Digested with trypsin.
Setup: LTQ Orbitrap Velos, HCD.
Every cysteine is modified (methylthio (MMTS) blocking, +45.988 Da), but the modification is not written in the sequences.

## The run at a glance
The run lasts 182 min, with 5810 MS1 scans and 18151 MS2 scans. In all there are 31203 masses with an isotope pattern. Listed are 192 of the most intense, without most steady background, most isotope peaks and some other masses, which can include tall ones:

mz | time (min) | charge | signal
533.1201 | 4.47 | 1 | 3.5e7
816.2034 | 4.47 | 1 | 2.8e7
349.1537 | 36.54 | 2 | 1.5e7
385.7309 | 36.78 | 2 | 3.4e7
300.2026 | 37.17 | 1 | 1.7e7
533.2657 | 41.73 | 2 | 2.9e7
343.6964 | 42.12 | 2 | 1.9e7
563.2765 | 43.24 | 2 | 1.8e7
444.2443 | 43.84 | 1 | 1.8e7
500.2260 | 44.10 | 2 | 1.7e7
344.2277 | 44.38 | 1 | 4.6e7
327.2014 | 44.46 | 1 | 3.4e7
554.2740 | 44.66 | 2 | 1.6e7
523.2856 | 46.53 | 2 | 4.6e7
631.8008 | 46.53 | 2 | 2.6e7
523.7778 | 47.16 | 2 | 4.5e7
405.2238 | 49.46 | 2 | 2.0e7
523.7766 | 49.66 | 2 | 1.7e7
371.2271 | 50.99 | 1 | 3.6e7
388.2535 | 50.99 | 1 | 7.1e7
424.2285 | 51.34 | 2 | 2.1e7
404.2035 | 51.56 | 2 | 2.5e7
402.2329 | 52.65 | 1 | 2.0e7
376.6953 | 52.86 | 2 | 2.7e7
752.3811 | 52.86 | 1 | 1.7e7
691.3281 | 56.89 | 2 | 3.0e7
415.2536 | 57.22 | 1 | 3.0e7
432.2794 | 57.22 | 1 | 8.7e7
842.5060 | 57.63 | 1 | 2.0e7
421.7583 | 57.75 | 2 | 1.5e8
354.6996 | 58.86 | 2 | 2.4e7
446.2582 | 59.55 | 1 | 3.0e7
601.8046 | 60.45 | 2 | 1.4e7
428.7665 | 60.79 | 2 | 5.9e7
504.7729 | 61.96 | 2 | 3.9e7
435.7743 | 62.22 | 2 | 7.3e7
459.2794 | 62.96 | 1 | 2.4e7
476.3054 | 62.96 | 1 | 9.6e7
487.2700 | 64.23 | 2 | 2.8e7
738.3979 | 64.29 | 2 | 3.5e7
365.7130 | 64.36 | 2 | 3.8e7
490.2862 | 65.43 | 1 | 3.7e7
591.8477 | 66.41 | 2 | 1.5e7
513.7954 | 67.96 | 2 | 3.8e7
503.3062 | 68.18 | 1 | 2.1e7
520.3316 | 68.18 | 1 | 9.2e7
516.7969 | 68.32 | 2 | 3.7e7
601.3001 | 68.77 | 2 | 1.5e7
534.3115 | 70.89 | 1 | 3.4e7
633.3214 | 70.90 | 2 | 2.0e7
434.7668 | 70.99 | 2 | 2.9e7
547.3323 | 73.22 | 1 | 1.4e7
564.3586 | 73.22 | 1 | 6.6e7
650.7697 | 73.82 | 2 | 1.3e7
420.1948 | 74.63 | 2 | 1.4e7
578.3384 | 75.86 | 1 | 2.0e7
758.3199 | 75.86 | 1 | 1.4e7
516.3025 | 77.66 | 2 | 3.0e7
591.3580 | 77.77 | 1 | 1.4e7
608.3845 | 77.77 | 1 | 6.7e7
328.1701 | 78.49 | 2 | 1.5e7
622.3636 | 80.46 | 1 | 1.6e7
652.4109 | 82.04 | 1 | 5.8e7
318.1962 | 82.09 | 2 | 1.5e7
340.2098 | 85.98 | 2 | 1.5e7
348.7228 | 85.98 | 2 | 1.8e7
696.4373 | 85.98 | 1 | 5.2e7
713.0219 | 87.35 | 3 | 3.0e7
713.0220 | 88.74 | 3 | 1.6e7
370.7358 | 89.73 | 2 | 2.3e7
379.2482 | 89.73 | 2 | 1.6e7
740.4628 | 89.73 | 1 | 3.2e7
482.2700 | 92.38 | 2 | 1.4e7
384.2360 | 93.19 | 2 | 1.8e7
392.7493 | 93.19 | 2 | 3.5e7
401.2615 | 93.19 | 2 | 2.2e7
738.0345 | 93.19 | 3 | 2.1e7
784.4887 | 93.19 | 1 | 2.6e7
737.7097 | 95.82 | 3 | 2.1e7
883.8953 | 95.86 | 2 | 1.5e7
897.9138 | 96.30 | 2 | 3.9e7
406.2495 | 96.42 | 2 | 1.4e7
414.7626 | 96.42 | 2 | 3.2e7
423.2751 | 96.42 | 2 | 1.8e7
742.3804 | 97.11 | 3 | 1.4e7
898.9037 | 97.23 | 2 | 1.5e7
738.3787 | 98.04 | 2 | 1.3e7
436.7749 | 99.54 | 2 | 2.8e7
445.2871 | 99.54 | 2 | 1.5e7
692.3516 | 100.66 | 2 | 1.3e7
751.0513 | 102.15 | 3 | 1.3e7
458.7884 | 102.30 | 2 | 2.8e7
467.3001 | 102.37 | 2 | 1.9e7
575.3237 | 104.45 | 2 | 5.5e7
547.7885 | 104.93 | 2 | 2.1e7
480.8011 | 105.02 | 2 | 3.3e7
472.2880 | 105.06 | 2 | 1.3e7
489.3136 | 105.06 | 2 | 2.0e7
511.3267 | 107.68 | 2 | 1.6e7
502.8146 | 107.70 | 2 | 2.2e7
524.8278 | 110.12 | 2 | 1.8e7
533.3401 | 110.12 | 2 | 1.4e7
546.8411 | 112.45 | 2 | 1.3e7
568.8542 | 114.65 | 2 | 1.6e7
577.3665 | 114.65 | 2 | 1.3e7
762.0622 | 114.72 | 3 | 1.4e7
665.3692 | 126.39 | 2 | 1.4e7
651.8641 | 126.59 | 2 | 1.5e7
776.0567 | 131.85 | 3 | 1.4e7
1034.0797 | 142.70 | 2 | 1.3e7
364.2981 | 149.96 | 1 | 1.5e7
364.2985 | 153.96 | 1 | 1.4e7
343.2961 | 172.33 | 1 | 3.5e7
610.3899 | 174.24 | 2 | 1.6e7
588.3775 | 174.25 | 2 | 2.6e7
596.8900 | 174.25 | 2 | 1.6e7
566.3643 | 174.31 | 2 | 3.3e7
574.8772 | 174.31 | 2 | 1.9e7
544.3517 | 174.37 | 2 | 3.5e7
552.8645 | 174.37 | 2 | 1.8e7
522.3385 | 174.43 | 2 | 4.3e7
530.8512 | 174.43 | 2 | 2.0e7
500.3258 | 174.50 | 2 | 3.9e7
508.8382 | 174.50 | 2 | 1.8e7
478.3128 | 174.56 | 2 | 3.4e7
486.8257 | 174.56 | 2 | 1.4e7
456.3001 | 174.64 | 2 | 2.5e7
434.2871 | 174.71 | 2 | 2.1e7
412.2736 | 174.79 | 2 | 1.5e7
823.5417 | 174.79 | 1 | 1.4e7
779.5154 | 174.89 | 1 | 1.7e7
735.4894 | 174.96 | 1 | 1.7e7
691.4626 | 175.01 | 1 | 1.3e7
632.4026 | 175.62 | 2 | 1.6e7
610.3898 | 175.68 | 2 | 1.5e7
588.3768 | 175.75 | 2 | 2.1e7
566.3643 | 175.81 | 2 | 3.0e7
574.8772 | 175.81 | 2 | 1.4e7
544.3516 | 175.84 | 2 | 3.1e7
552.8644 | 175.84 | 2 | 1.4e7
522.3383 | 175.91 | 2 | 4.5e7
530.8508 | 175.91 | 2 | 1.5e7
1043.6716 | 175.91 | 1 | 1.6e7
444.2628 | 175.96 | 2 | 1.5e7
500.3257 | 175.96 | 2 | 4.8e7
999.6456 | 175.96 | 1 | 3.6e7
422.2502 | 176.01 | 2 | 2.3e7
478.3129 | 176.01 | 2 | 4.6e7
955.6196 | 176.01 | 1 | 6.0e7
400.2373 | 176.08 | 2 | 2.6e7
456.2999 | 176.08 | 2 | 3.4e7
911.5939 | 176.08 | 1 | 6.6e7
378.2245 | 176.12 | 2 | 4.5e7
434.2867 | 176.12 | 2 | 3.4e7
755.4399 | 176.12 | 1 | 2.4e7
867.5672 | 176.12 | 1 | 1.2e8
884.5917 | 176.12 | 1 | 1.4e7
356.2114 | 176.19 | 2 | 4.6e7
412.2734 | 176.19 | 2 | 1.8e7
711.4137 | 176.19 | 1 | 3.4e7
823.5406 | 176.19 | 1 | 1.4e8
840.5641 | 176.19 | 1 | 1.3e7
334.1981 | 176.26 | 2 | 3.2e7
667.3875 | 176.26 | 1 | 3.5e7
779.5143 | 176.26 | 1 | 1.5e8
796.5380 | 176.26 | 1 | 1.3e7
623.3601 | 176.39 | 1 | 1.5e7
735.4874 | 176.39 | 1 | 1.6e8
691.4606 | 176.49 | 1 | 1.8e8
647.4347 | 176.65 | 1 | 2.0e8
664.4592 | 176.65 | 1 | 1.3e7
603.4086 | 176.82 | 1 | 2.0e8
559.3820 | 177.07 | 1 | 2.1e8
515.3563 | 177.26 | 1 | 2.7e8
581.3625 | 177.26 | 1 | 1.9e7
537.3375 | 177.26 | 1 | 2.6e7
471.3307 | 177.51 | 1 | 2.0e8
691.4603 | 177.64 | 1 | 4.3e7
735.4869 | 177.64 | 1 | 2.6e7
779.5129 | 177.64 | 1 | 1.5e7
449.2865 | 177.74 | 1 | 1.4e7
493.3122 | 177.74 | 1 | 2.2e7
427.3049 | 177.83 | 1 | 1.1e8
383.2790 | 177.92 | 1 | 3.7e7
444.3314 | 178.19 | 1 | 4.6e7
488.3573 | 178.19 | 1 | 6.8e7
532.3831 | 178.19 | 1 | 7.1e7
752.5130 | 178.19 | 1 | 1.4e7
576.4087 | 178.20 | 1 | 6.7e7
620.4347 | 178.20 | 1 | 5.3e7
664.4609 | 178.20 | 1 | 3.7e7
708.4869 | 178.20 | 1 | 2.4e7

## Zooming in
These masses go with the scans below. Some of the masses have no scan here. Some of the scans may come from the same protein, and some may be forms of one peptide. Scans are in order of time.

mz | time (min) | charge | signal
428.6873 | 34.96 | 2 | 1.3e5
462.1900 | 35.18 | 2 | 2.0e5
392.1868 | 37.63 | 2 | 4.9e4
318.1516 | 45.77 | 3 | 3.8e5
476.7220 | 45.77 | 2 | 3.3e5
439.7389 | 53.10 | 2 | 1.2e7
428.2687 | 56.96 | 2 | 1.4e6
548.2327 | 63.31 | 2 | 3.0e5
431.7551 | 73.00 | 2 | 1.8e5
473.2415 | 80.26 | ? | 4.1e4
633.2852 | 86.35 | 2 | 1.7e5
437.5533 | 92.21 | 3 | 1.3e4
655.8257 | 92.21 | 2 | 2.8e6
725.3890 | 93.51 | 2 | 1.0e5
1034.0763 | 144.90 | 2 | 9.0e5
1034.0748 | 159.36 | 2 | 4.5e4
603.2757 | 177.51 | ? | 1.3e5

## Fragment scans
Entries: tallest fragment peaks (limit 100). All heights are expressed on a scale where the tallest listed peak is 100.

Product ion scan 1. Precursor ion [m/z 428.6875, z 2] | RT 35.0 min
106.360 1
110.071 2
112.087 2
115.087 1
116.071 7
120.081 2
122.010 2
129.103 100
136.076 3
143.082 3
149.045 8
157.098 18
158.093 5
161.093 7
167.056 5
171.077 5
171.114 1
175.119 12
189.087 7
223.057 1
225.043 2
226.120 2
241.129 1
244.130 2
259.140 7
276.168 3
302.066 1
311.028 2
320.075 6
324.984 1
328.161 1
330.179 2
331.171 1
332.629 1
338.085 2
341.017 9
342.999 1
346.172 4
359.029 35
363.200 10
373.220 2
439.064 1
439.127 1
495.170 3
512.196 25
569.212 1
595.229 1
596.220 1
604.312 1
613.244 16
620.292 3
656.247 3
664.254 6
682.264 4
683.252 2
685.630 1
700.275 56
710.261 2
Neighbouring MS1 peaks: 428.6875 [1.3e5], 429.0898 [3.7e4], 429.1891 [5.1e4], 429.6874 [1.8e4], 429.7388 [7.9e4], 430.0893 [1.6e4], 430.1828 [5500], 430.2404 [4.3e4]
Ion assignments:
175.119,y1 +R
276.168,y2 +T
363.200,y3 +S
512.196,y4 +C
613.244,y5 +T
700.275,y6 +S
157.098,b2 +GV
244.130,b3 +S
158.093,y1-NH3
259.140,y2-NH3
346.172,y3-NH3
495.170,y4-NH3
595.229,y5-H2O
596.220,y5-NH3
683.252,y6-NH3
226.120,b3-H2O
129.103,a2
161.093,internal-ST-CO
171.077,internal-ST-H2O
189.087,internal-ST
320.075,internal-STC-H2O
338.085,internal-STC
112.087,imm. R-NH3
Candidate peptides:
1. GVSTCSTR [near certain]

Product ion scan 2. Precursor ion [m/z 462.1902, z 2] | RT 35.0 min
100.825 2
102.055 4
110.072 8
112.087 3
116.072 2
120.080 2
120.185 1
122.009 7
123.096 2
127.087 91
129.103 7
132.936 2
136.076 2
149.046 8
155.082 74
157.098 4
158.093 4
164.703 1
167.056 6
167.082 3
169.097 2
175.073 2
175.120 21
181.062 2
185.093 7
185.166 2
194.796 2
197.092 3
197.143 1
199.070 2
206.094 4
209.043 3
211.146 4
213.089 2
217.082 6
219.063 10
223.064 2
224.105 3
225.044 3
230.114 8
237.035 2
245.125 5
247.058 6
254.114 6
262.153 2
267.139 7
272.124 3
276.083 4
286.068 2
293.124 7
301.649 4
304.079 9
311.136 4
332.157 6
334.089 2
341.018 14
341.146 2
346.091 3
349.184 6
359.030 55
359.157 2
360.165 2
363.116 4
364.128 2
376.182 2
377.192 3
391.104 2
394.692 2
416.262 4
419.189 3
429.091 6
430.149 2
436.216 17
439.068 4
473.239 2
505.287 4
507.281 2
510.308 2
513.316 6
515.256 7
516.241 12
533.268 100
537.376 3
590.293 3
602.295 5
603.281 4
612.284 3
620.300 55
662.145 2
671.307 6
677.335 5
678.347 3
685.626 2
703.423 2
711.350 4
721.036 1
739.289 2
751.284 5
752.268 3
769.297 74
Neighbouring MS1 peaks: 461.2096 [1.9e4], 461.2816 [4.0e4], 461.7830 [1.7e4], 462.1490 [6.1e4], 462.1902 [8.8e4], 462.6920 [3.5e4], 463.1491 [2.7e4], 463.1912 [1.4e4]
Ion assignments:
175.120,y1 +R
262.153,y2 +S
349.184,y3 +S
436.216,y4 +S
533.268,y5 +P
267.139,y5++
620.300,y6 +S
769.297,y7 +C
155.082,b2 +GP
304.079,b3 +C
158.093,y1-NH3
245.125,y2-NH3
332.157,y3-NH3
419.189,y4-NH3
515.256,y5-H2O
516.241,y5-NH3
602.295,y6-H2O
603.281,y6-NH3
301.649,y6-H2O++
751.284,y7-H2O
752.268,y7-NH3
286.068,b3-H2O
127.087,a2
276.083,a3
157.098,internal-SP-CO
167.082,internal-SP-H2O
175.073,internal-SS
185.093,internal-SP
209.043,internal-CS-CO
219.063,internal-PC-CO
237.035,internal-CS
247.058,internal-PC
254.114,internal-SPS-H2O
272.124,internal-SPS
334.089,internal-PCS
359.157,internal-SPSS
112.087,imm. R-NH3
Candidate peptides:
1. GPCSPSSSR [near certain]

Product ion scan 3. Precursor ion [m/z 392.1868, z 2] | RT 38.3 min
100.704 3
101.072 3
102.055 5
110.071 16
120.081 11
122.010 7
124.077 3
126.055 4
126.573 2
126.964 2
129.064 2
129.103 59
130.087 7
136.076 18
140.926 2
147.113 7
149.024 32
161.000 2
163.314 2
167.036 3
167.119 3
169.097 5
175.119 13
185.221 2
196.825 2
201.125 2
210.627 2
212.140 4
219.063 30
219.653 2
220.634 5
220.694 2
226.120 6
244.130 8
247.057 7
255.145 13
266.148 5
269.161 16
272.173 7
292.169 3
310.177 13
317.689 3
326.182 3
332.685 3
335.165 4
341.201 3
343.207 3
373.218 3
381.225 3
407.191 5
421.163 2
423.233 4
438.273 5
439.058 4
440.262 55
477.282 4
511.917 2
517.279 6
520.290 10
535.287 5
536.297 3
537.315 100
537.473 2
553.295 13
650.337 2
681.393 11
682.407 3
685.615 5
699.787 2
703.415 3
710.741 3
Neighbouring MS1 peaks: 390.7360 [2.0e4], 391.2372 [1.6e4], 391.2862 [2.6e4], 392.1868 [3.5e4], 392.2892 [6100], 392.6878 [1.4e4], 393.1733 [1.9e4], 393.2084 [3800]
Ion assignments:
175.119,y1 +R
272.173,y2 +P
343.207,y3 +A
440.262,y4 +P
220.634,y4++
537.315,y5 +P
269.161,y5++
317.689,y6++ +P
247.057,b2 +CP
255.145,y2-NH3
326.182,y3-NH3
423.233,y4-NH3
520.290,y5-NH3
122.010,a1
219.063,a2
169.097,internal-PA
266.148,internal-PPA
Candidate peptides:
1. CPPPAPR [near certain]

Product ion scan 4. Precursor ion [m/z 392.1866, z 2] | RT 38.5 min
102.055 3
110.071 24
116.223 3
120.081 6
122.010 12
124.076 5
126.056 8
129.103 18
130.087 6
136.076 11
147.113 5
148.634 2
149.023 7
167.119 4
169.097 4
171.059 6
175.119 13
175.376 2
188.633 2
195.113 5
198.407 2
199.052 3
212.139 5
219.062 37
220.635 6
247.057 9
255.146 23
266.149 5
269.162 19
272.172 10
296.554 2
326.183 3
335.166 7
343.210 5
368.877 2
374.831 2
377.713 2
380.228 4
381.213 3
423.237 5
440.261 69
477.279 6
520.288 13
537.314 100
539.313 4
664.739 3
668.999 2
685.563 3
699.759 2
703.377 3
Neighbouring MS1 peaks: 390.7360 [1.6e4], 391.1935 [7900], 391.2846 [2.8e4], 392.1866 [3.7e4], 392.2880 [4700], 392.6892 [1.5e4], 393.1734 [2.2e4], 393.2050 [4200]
Same precursor as scan 3 and at about the same time. The peaks in common include that scan's b2, y1, y2, y3, y4, y4++, y5 and y5++.
Ion assignments:
175.119,y1 +R
272.172,y2 +P
343.210,y3 +A
440.261,y4 +P
220.635,y4++
537.314,y5 +P
269.162,y5++
247.057,b2 +CP
255.146,y2-NH3
326.183,y3-NH3
423.237,y4-NH3
520.288,y5-NH3
122.010,a1
219.062,a2
167.119,internal-PP-CO
169.097,internal-PA
195.113,internal-PP
266.149,internal-PPA
Candidate peptides:
1. CPPPAPR [near certain]

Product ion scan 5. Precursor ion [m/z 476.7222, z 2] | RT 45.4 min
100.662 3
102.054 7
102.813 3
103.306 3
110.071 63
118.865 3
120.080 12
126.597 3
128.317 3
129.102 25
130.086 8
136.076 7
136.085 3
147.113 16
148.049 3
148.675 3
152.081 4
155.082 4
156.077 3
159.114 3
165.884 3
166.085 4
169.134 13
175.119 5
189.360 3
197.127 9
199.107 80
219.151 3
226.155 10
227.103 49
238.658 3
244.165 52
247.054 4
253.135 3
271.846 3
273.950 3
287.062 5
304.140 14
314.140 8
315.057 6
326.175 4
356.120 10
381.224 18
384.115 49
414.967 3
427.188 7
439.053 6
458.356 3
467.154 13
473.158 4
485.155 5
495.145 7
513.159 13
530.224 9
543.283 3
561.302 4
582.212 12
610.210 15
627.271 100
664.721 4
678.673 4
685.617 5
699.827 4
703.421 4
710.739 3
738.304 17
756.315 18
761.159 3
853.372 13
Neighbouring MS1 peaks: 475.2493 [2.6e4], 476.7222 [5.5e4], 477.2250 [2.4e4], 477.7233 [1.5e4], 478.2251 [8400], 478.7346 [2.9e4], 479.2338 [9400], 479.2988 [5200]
Ion assignments:
147.113,y1 +K
244.165,y2 +P
381.224,y3 +H
530.224,y4 +C
627.271,y5 +P
314.140,y5++
756.315,y6 +E
853.372,y7 +P
427.188,y7++
197.127,b2 +VP
129.102,y1-H2O
130.086,y1-NH3
226.155,y2-H2O
738.304,y6-H2O
169.134,a2
199.107,internal-PE-CO
227.103,internal-PE
287.062,internal-CH
384.115,internal-PCH
513.159,internal-EPCH
610.210,internal-PEPCH
102.054,imm. E
110.071,imm. H
Candidate peptides:
1. VPEPCHPK [near certain]

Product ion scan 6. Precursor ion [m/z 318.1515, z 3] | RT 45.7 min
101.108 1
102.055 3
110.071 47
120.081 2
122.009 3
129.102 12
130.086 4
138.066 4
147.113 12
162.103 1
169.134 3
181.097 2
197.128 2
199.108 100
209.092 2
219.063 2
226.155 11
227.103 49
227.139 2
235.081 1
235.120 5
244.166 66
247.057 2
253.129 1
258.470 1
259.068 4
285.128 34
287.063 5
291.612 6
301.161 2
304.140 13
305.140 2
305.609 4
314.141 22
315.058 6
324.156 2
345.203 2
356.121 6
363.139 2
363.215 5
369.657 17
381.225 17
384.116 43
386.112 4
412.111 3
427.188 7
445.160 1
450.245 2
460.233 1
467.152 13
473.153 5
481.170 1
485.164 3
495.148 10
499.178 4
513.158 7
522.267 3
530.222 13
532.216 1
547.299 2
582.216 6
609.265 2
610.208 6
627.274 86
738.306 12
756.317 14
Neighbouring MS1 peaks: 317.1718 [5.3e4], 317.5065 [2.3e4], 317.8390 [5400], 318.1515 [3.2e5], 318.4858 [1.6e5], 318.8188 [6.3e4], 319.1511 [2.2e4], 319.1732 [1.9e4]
Same neutral mass as scan 5, at another charge and at about the same time. The peaks in common include that scan's y1, y2, y3, y4, y5, y5++, y6 and y7++.
Ion assignments:
147.113,y1 +K
244.166,y2 +P
381.225,y3 +H
530.222,y4 +C
627.274,y5 +P
314.141,y5++
756.317,y6 +E
427.188,y7++ +P
285.128,y7+++
197.128,b2 +VP
129.102,y1-H2O
130.086,y1-NH3
226.155,y2-H2O
227.139,y2-NH3
363.215,y3-H2O
738.306,y6-H2O
369.657,y6-H2O++
169.134,a2
199.108,internal-PE-CO
209.092,internal-PE-H2O
219.063,internal-PC-CO
227.103,internal-PE
235.120,internal-HP
247.057,internal-PC
259.068,internal-CH-CO
287.063,internal-CH
324.156,internal-PEP
384.116,internal-PCH
473.153,internal-PEPC
481.170,internal-PCHP
513.158,internal-EPCH
610.208,internal-PEPCH
101.108,imm. K
102.055,imm. E
110.071,imm. H
Candidate peptides:
1. VPEPCHPK [near certain]

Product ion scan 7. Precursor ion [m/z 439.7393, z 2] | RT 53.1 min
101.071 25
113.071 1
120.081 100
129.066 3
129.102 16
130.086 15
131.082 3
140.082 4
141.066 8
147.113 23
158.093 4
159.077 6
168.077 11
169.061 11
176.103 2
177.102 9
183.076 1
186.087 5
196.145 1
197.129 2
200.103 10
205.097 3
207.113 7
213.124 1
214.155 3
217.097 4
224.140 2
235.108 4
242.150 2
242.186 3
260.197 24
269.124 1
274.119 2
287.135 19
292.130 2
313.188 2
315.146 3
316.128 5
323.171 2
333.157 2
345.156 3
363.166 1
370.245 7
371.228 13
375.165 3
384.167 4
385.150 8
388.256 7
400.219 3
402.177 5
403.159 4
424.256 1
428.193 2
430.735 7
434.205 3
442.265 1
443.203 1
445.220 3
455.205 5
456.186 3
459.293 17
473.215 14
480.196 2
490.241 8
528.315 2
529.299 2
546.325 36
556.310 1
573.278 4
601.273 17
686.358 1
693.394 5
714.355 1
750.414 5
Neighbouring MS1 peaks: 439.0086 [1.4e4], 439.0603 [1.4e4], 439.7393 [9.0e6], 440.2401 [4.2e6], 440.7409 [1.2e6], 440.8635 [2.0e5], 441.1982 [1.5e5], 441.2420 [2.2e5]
Ion assignments:
147.113,y1 +K
260.197,y2 +L
750.414,y6
242.150,b2 +QL
129.102,y1-H2O
130.086,y1-NH3
242.186,y2-H2O
224.140,b2-H2O
601.273,b5-H2O
714.355,b6-H2O
101.071,a1
214.155,a2
430.735,precursor-H2O++
Candidate peptides:
1. QLM[+15.9949]ETLK [toss-up]
2. QM[+15.9949]LTELK [long shot]
Different peptides fit this precursor.

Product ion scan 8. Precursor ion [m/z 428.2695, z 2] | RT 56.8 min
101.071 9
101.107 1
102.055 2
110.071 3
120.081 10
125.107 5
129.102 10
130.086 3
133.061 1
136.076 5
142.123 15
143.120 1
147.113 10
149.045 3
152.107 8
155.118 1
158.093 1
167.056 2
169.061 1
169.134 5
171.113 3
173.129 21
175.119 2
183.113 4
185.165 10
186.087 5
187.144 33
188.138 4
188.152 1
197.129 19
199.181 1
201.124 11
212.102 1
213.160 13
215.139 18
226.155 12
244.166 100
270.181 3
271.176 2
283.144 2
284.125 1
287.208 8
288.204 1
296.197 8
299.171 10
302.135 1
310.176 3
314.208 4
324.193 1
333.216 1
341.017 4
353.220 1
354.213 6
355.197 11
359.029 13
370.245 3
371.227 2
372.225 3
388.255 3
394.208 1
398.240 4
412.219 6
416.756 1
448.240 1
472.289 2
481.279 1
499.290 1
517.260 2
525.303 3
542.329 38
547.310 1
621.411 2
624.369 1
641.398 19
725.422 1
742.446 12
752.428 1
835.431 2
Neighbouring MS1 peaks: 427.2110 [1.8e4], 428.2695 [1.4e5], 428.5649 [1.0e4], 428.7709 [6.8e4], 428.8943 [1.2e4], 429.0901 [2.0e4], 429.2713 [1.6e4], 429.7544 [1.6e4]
Ion assignments:
147.113,y1 +K
244.166,y2 +P
641.398,y6
742.446,y7 +T
215.139,b2 +LT
129.102,y1-H2O
130.086,y1-NH3
226.155,y2-H2O
624.369,y6-NH3
725.422,y7-NH3
197.129,b2-H2O
187.144,a2
299.171,internal-GQI
398.240,internal-GQIV
101.071,imm. Q
101.107,imm. K
Candidate peptides:
1. LTGQIVPK [very likely]

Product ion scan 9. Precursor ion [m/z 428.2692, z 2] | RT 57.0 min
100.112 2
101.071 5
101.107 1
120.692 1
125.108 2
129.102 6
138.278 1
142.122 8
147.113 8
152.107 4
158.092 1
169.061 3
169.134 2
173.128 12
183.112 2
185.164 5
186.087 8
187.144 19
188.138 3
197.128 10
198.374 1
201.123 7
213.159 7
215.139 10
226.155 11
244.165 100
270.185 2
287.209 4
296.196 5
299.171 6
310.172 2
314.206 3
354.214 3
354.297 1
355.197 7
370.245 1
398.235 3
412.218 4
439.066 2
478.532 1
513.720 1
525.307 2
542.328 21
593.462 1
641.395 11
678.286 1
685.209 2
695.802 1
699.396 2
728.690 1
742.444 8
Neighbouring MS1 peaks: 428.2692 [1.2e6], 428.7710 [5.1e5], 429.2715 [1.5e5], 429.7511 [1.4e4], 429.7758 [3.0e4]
Same precursor as scan 8 and at about the same time. The peaks in common include that scan's b2, y1, y2, y6 and y7.
Ion assignments:
147.113,y1 +K
244.165,y2 +P
641.395,y6
742.444,y7 +T
215.139,b2 +LT
129.102,y1-H2O
226.155,y2-H2O
197.128,b2-H2O
187.144,a2
158.092,internal-GQ-CO
185.164,internal-IV-CO
186.087,internal-GQ
213.159,internal-IV
299.171,internal-GQI
101.071,imm. Q
101.107,imm. K
Candidate peptides:
1. LTGQIVPK [very likely]

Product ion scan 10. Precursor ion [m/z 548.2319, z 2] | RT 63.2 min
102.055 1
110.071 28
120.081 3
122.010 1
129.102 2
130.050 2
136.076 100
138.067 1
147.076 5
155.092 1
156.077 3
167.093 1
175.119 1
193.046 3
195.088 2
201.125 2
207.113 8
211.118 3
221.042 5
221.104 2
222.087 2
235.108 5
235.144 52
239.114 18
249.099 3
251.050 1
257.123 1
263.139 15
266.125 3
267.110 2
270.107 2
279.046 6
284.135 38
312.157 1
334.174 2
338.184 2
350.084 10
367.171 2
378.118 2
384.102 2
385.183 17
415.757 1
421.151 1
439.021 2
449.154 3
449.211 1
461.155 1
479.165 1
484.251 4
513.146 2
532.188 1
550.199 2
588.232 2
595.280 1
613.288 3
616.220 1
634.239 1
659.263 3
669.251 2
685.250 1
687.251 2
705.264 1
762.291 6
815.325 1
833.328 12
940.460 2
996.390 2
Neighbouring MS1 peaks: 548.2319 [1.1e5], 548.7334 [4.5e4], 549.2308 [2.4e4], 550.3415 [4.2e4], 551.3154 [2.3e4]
Ion assignments:
147.076,y1 +Q
284.135,y2 +H
385.183,y3 +T
484.251,y4 +V
613.288,y5 +E
762.291,y6 +C
833.328,y7 +A
996.390,y8 +Y
263.139,b2 +VY
334.174,b3 +A
130.050,y1-NH3
266.125,y2-H2O
267.110,y2-NH3
367.171,y3-H2O
595.280,y5-H2O
815.325,y7-H2O
235.144,a2
193.046,internal-AC-CO
201.125,internal-VT
207.113,internal-YA-CO
211.118,internal-TH-CO
221.042,internal-AC
221.104,internal-TH-H2O
235.108,internal-YA
239.114,internal-TH
251.050,internal-CE-CO
279.046,internal-CE
338.184,internal-VTH
350.084,internal-ACE
378.118,internal-CEV
384.102,internal-YAC
449.154,internal-ACEV
479.165,internal-CEVT
513.146,internal-YACE
102.055,imm. E
110.071,imm. H
136.076,imm. Y
Candidate peptides:
1. VYACEVTHQ [near certain]

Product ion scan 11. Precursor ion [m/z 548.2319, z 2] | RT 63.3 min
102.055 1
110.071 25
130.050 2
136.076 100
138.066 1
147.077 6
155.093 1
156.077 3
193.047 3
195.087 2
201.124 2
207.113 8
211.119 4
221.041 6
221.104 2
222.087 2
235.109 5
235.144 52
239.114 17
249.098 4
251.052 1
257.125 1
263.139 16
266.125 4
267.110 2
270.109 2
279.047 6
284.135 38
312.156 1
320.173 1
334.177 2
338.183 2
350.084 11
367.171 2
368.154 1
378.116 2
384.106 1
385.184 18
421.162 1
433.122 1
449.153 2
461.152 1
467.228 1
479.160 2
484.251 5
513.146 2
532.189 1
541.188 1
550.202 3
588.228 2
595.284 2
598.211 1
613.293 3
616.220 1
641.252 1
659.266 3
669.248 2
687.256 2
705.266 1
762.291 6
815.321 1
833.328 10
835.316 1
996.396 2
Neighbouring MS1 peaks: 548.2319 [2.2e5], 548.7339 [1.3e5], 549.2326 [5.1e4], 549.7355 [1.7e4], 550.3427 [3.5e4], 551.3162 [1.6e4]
The same precursor as scan 10 and at about the same time. Shared peaks include scan 10's y1, y2, y3, y4, y5, y6, y7 and y8.
Ion assignments:
147.077,y1 +Q
284.135,y2 +H
385.184,y3 +T
484.251,y4 +V
613.293,y5 +E
762.291,y6 +C
833.328,y7 +A
996.396,y8 +Y
263.139,b2 +VY
334.177,b3 +A
130.050,y1-NH3
266.125,y2-H2O
267.110,y2-NH3
367.171,y3-H2O
368.154,y3-NH3
467.228,y4-NH3
595.284,y5-H2O
815.321,y7-H2O
235.144,a2
193.047,internal-AC-CO
201.124,internal-VT
207.113,internal-YA-CO
211.119,internal-TH-CO
221.041,internal-AC
221.104,internal-TH-H2O
235.109,internal-YA
239.114,internal-TH
251.052,internal-CE-CO
279.047,internal-CE
320.173,internal-VTH-H2O
338.183,internal-VTH
350.084,internal-ACE
378.116,internal-CEV
384.106,internal-YAC
449.153,internal-ACEV
479.160,internal-CEVT
513.146,internal-YACE
102.055,imm. E
110.071,imm. H
136.076,imm. Y
Candidate peptides:
1. VYACEVTHQ [near certain]

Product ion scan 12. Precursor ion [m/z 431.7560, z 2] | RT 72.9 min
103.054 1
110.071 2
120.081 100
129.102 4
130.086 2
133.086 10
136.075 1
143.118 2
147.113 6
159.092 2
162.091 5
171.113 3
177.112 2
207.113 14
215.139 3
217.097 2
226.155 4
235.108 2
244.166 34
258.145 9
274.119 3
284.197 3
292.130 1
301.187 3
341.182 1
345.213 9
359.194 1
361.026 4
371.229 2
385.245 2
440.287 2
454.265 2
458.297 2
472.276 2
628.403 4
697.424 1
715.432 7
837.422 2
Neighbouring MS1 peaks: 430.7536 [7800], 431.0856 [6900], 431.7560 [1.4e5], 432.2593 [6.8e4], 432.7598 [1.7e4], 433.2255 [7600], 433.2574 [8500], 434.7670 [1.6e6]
Ion assignments:
147.113,y1 +K
244.166,y2 +P
345.213,y3 +T
458.297,y4 +L
628.403,y6 +GL
715.432,y7 +S
235.108,b2 +FS
292.130,b3 +G
129.102,y1-H2O
130.086,y1-NH3
226.155,y2-H2O
440.287,y4-H2O
697.424,y7-H2O
217.097,b2-H2O
274.119,b3-H2O
207.113,a2
143.118,internal-GL-CO
171.113,internal-GL
215.139,internal-LT
258.145,internal-SGL
284.197,internal-GLL
371.229,internal-SGLL
385.245,internal-GLLT
120.081,imm. F
Candidate peptides:
1. FSGLLTPK [near certain]

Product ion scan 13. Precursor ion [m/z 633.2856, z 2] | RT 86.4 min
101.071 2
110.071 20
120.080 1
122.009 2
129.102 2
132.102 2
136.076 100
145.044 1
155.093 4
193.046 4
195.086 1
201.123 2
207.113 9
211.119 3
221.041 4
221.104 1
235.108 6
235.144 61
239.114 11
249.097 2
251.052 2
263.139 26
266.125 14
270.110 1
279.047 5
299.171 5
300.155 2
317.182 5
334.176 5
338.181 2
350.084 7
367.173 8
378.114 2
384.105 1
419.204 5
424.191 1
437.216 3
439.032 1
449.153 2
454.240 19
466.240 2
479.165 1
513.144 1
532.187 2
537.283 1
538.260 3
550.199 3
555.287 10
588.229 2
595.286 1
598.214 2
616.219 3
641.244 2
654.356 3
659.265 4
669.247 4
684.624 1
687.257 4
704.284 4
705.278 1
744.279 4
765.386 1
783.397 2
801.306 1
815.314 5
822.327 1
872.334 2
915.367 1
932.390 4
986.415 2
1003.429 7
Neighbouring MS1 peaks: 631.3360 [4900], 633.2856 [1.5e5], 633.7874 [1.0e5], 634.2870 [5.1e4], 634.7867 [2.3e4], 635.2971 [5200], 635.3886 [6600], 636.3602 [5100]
Compared with scan 10, this peptide measures about 170.11 Da heavier. The peaks in common include scan 10's b2 and b3. Shifted by that mass: that scan's y1 to 317.182 (y3 here), y2 to 454.240 (y4 here), y3 to 555.287 (y5 here), y4 to 654.356 (y6 here), y5 to 783.397 (y7 here).
Ion assignments:
132.102,y1 +L
317.182,y3 +QG
454.240,y4 +H
555.287,y5 +T
654.356,y6 +V
783.397,y7 +E
932.390,y8 +C
1003.429,y9 +A
263.139,b2 +VY
334.176,b3 +A
299.171,y3-H2O
300.155,y3-NH3
437.216,y4-NH3
538.260,y5-NH3
765.386,y7-H2O
915.367,y8-NH3
235.144,a2
193.046,internal-AC-CO
201.123,internal-VT
207.113,internal-YA-CO
211.119,internal-TH-CO
221.041,internal-AC
221.104,internal-TH-H2O
235.108,internal-YA
239.114,internal-TH
251.052,internal-CE-CO
266.125,internal-HQ
279.047,internal-CE
338.181,internal-VTH
350.084,internal-ACE
367.173,internal-THQ
378.114,internal-CEV
384.105,internal-YAC
424.191,internal-THQG
449.153,internal-ACEV
466.240,internal-VTHQ
479.165,internal-CEVT
513.144,internal-YACE
101.071,imm. Q
110.071,imm. H
136.076,imm. Y
Candidate peptides:
1. VYACEVTHQGL [near certain]

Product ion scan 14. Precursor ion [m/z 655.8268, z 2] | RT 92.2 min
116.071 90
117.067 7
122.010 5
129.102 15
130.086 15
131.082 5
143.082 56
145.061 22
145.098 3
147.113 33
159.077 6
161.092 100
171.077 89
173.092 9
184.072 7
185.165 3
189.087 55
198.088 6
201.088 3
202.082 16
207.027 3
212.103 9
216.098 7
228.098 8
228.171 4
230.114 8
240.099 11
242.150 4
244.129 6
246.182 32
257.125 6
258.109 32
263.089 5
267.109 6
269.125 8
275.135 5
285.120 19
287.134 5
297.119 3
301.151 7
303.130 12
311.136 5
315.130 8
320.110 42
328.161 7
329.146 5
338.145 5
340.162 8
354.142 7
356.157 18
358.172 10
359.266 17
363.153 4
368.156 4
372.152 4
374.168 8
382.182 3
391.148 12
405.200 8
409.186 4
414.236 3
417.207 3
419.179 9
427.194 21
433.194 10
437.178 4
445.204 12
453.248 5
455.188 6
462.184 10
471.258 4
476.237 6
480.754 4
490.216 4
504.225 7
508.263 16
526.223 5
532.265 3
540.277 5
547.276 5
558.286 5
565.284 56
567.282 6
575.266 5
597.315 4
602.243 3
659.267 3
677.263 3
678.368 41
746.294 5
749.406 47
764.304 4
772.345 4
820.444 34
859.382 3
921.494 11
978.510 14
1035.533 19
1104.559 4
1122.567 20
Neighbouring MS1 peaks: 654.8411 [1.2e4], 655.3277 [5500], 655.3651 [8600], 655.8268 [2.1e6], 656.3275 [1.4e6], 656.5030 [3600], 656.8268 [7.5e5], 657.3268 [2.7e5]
Ion assignments:
147.113,y1 +K
246.182,y2 +V
359.266,y3 +L
508.263,y4 +C
565.284,y5 +G
678.368,y6 +L
749.406,y7 +A
820.444,y8 +A
921.494,y9 +T
978.510,y10 +G
1035.533,y11 +G
1122.567,y12 +S
189.087,b2 +ST
129.102,y1-H2O
130.086,y1-NH3
228.171,y2-H2O
480.754,y10-H2O++
1104.559,y12-H2O
171.077,b2-H2O
258.109,b3-H2O
315.130,b4-H2O
372.152,b5-H2O
161.092,a2
117.067,internal-SG-CO
131.082,internal-GT-CO
143.082,internal-AA
145.061,internal-SG
145.098,internal-TA-CO
159.077,internal-GT
173.092,internal-TA
184.072,internal-SGG-H2O
198.088,internal-GGT-H2O
202.082,internal-SGG
207.027,internal-GC
212.103,internal-GTA-H2O
216.098,internal-GGT
230.114,internal-GTA
242.150,internal-ALG
244.129,internal-TAA
263.089,internal-CL
287.134,internal-GGTA
301.151,internal-GTAA
303.130,internal-TSGG
320.110,internal-LGC
391.148,internal-ALGC
419.179,internal-GCLV
433.194,internal-LGCL
Candidate peptides:
1. STSGGTAALGCLVK [near certain]

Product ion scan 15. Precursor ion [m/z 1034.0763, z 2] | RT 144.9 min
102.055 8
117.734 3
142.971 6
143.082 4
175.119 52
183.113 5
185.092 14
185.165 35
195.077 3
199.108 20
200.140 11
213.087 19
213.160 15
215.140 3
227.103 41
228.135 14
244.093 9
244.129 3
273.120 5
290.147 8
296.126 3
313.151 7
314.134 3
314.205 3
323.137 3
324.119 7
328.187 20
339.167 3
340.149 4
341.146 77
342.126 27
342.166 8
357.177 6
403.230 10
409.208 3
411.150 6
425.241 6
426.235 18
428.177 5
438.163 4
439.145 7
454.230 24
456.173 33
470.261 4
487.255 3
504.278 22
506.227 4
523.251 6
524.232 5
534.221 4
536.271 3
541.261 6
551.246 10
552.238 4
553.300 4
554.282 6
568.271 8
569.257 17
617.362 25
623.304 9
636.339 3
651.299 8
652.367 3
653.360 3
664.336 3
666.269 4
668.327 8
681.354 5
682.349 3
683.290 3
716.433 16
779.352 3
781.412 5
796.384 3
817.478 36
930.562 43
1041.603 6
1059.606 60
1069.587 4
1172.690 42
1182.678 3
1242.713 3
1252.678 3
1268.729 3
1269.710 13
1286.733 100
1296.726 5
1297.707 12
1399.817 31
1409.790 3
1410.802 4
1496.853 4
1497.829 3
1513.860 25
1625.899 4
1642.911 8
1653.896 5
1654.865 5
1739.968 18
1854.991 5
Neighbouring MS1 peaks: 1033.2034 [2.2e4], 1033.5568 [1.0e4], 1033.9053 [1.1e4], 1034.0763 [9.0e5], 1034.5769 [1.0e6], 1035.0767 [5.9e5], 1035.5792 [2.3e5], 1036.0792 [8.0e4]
Ion assignments: -
Candidate peptides: no peptide assigned

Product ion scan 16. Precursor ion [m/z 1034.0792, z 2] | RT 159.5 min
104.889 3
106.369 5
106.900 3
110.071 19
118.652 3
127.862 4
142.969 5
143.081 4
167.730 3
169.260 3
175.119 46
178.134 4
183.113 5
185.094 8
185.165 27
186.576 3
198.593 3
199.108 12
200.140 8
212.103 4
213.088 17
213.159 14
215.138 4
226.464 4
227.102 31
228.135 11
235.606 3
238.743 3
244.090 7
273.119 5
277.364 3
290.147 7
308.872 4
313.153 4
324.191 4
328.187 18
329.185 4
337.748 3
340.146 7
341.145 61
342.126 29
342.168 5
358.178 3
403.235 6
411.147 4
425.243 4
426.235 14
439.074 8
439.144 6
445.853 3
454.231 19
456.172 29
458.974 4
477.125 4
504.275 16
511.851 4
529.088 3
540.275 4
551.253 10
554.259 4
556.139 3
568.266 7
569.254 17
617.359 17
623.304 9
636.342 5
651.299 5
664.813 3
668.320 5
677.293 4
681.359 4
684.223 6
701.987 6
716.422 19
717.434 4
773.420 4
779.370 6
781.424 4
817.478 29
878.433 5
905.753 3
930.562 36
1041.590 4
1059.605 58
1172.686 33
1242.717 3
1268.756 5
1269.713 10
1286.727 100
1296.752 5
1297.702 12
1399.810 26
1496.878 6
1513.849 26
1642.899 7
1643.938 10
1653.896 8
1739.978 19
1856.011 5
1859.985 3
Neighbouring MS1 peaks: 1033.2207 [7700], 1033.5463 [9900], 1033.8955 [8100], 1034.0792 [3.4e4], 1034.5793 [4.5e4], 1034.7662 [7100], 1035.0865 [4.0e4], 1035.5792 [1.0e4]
Ion assignments: -
Candidate peptides: unknown

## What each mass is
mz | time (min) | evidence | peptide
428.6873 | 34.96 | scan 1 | GVSTCSTR
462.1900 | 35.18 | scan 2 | GPCSPSSSR
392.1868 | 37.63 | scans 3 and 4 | CPPPAPR
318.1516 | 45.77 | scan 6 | VPEPCHPK
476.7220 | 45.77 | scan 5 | VPEPCHPK
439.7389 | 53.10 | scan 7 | QLM[+15.9949]ETLK (uncertain)
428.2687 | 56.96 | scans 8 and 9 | LTGQIVPK
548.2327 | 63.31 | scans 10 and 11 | VYACEVTHQ
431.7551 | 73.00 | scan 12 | FSGLLTPK
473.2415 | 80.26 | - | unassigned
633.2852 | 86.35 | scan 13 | VYACEVTHQGL
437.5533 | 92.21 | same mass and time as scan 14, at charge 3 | STSGGTAALGCLVK
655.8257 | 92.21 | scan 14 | STSGGTAALGCLVK
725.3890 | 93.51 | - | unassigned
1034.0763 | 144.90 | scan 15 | unassigned
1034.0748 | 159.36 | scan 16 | unassigned
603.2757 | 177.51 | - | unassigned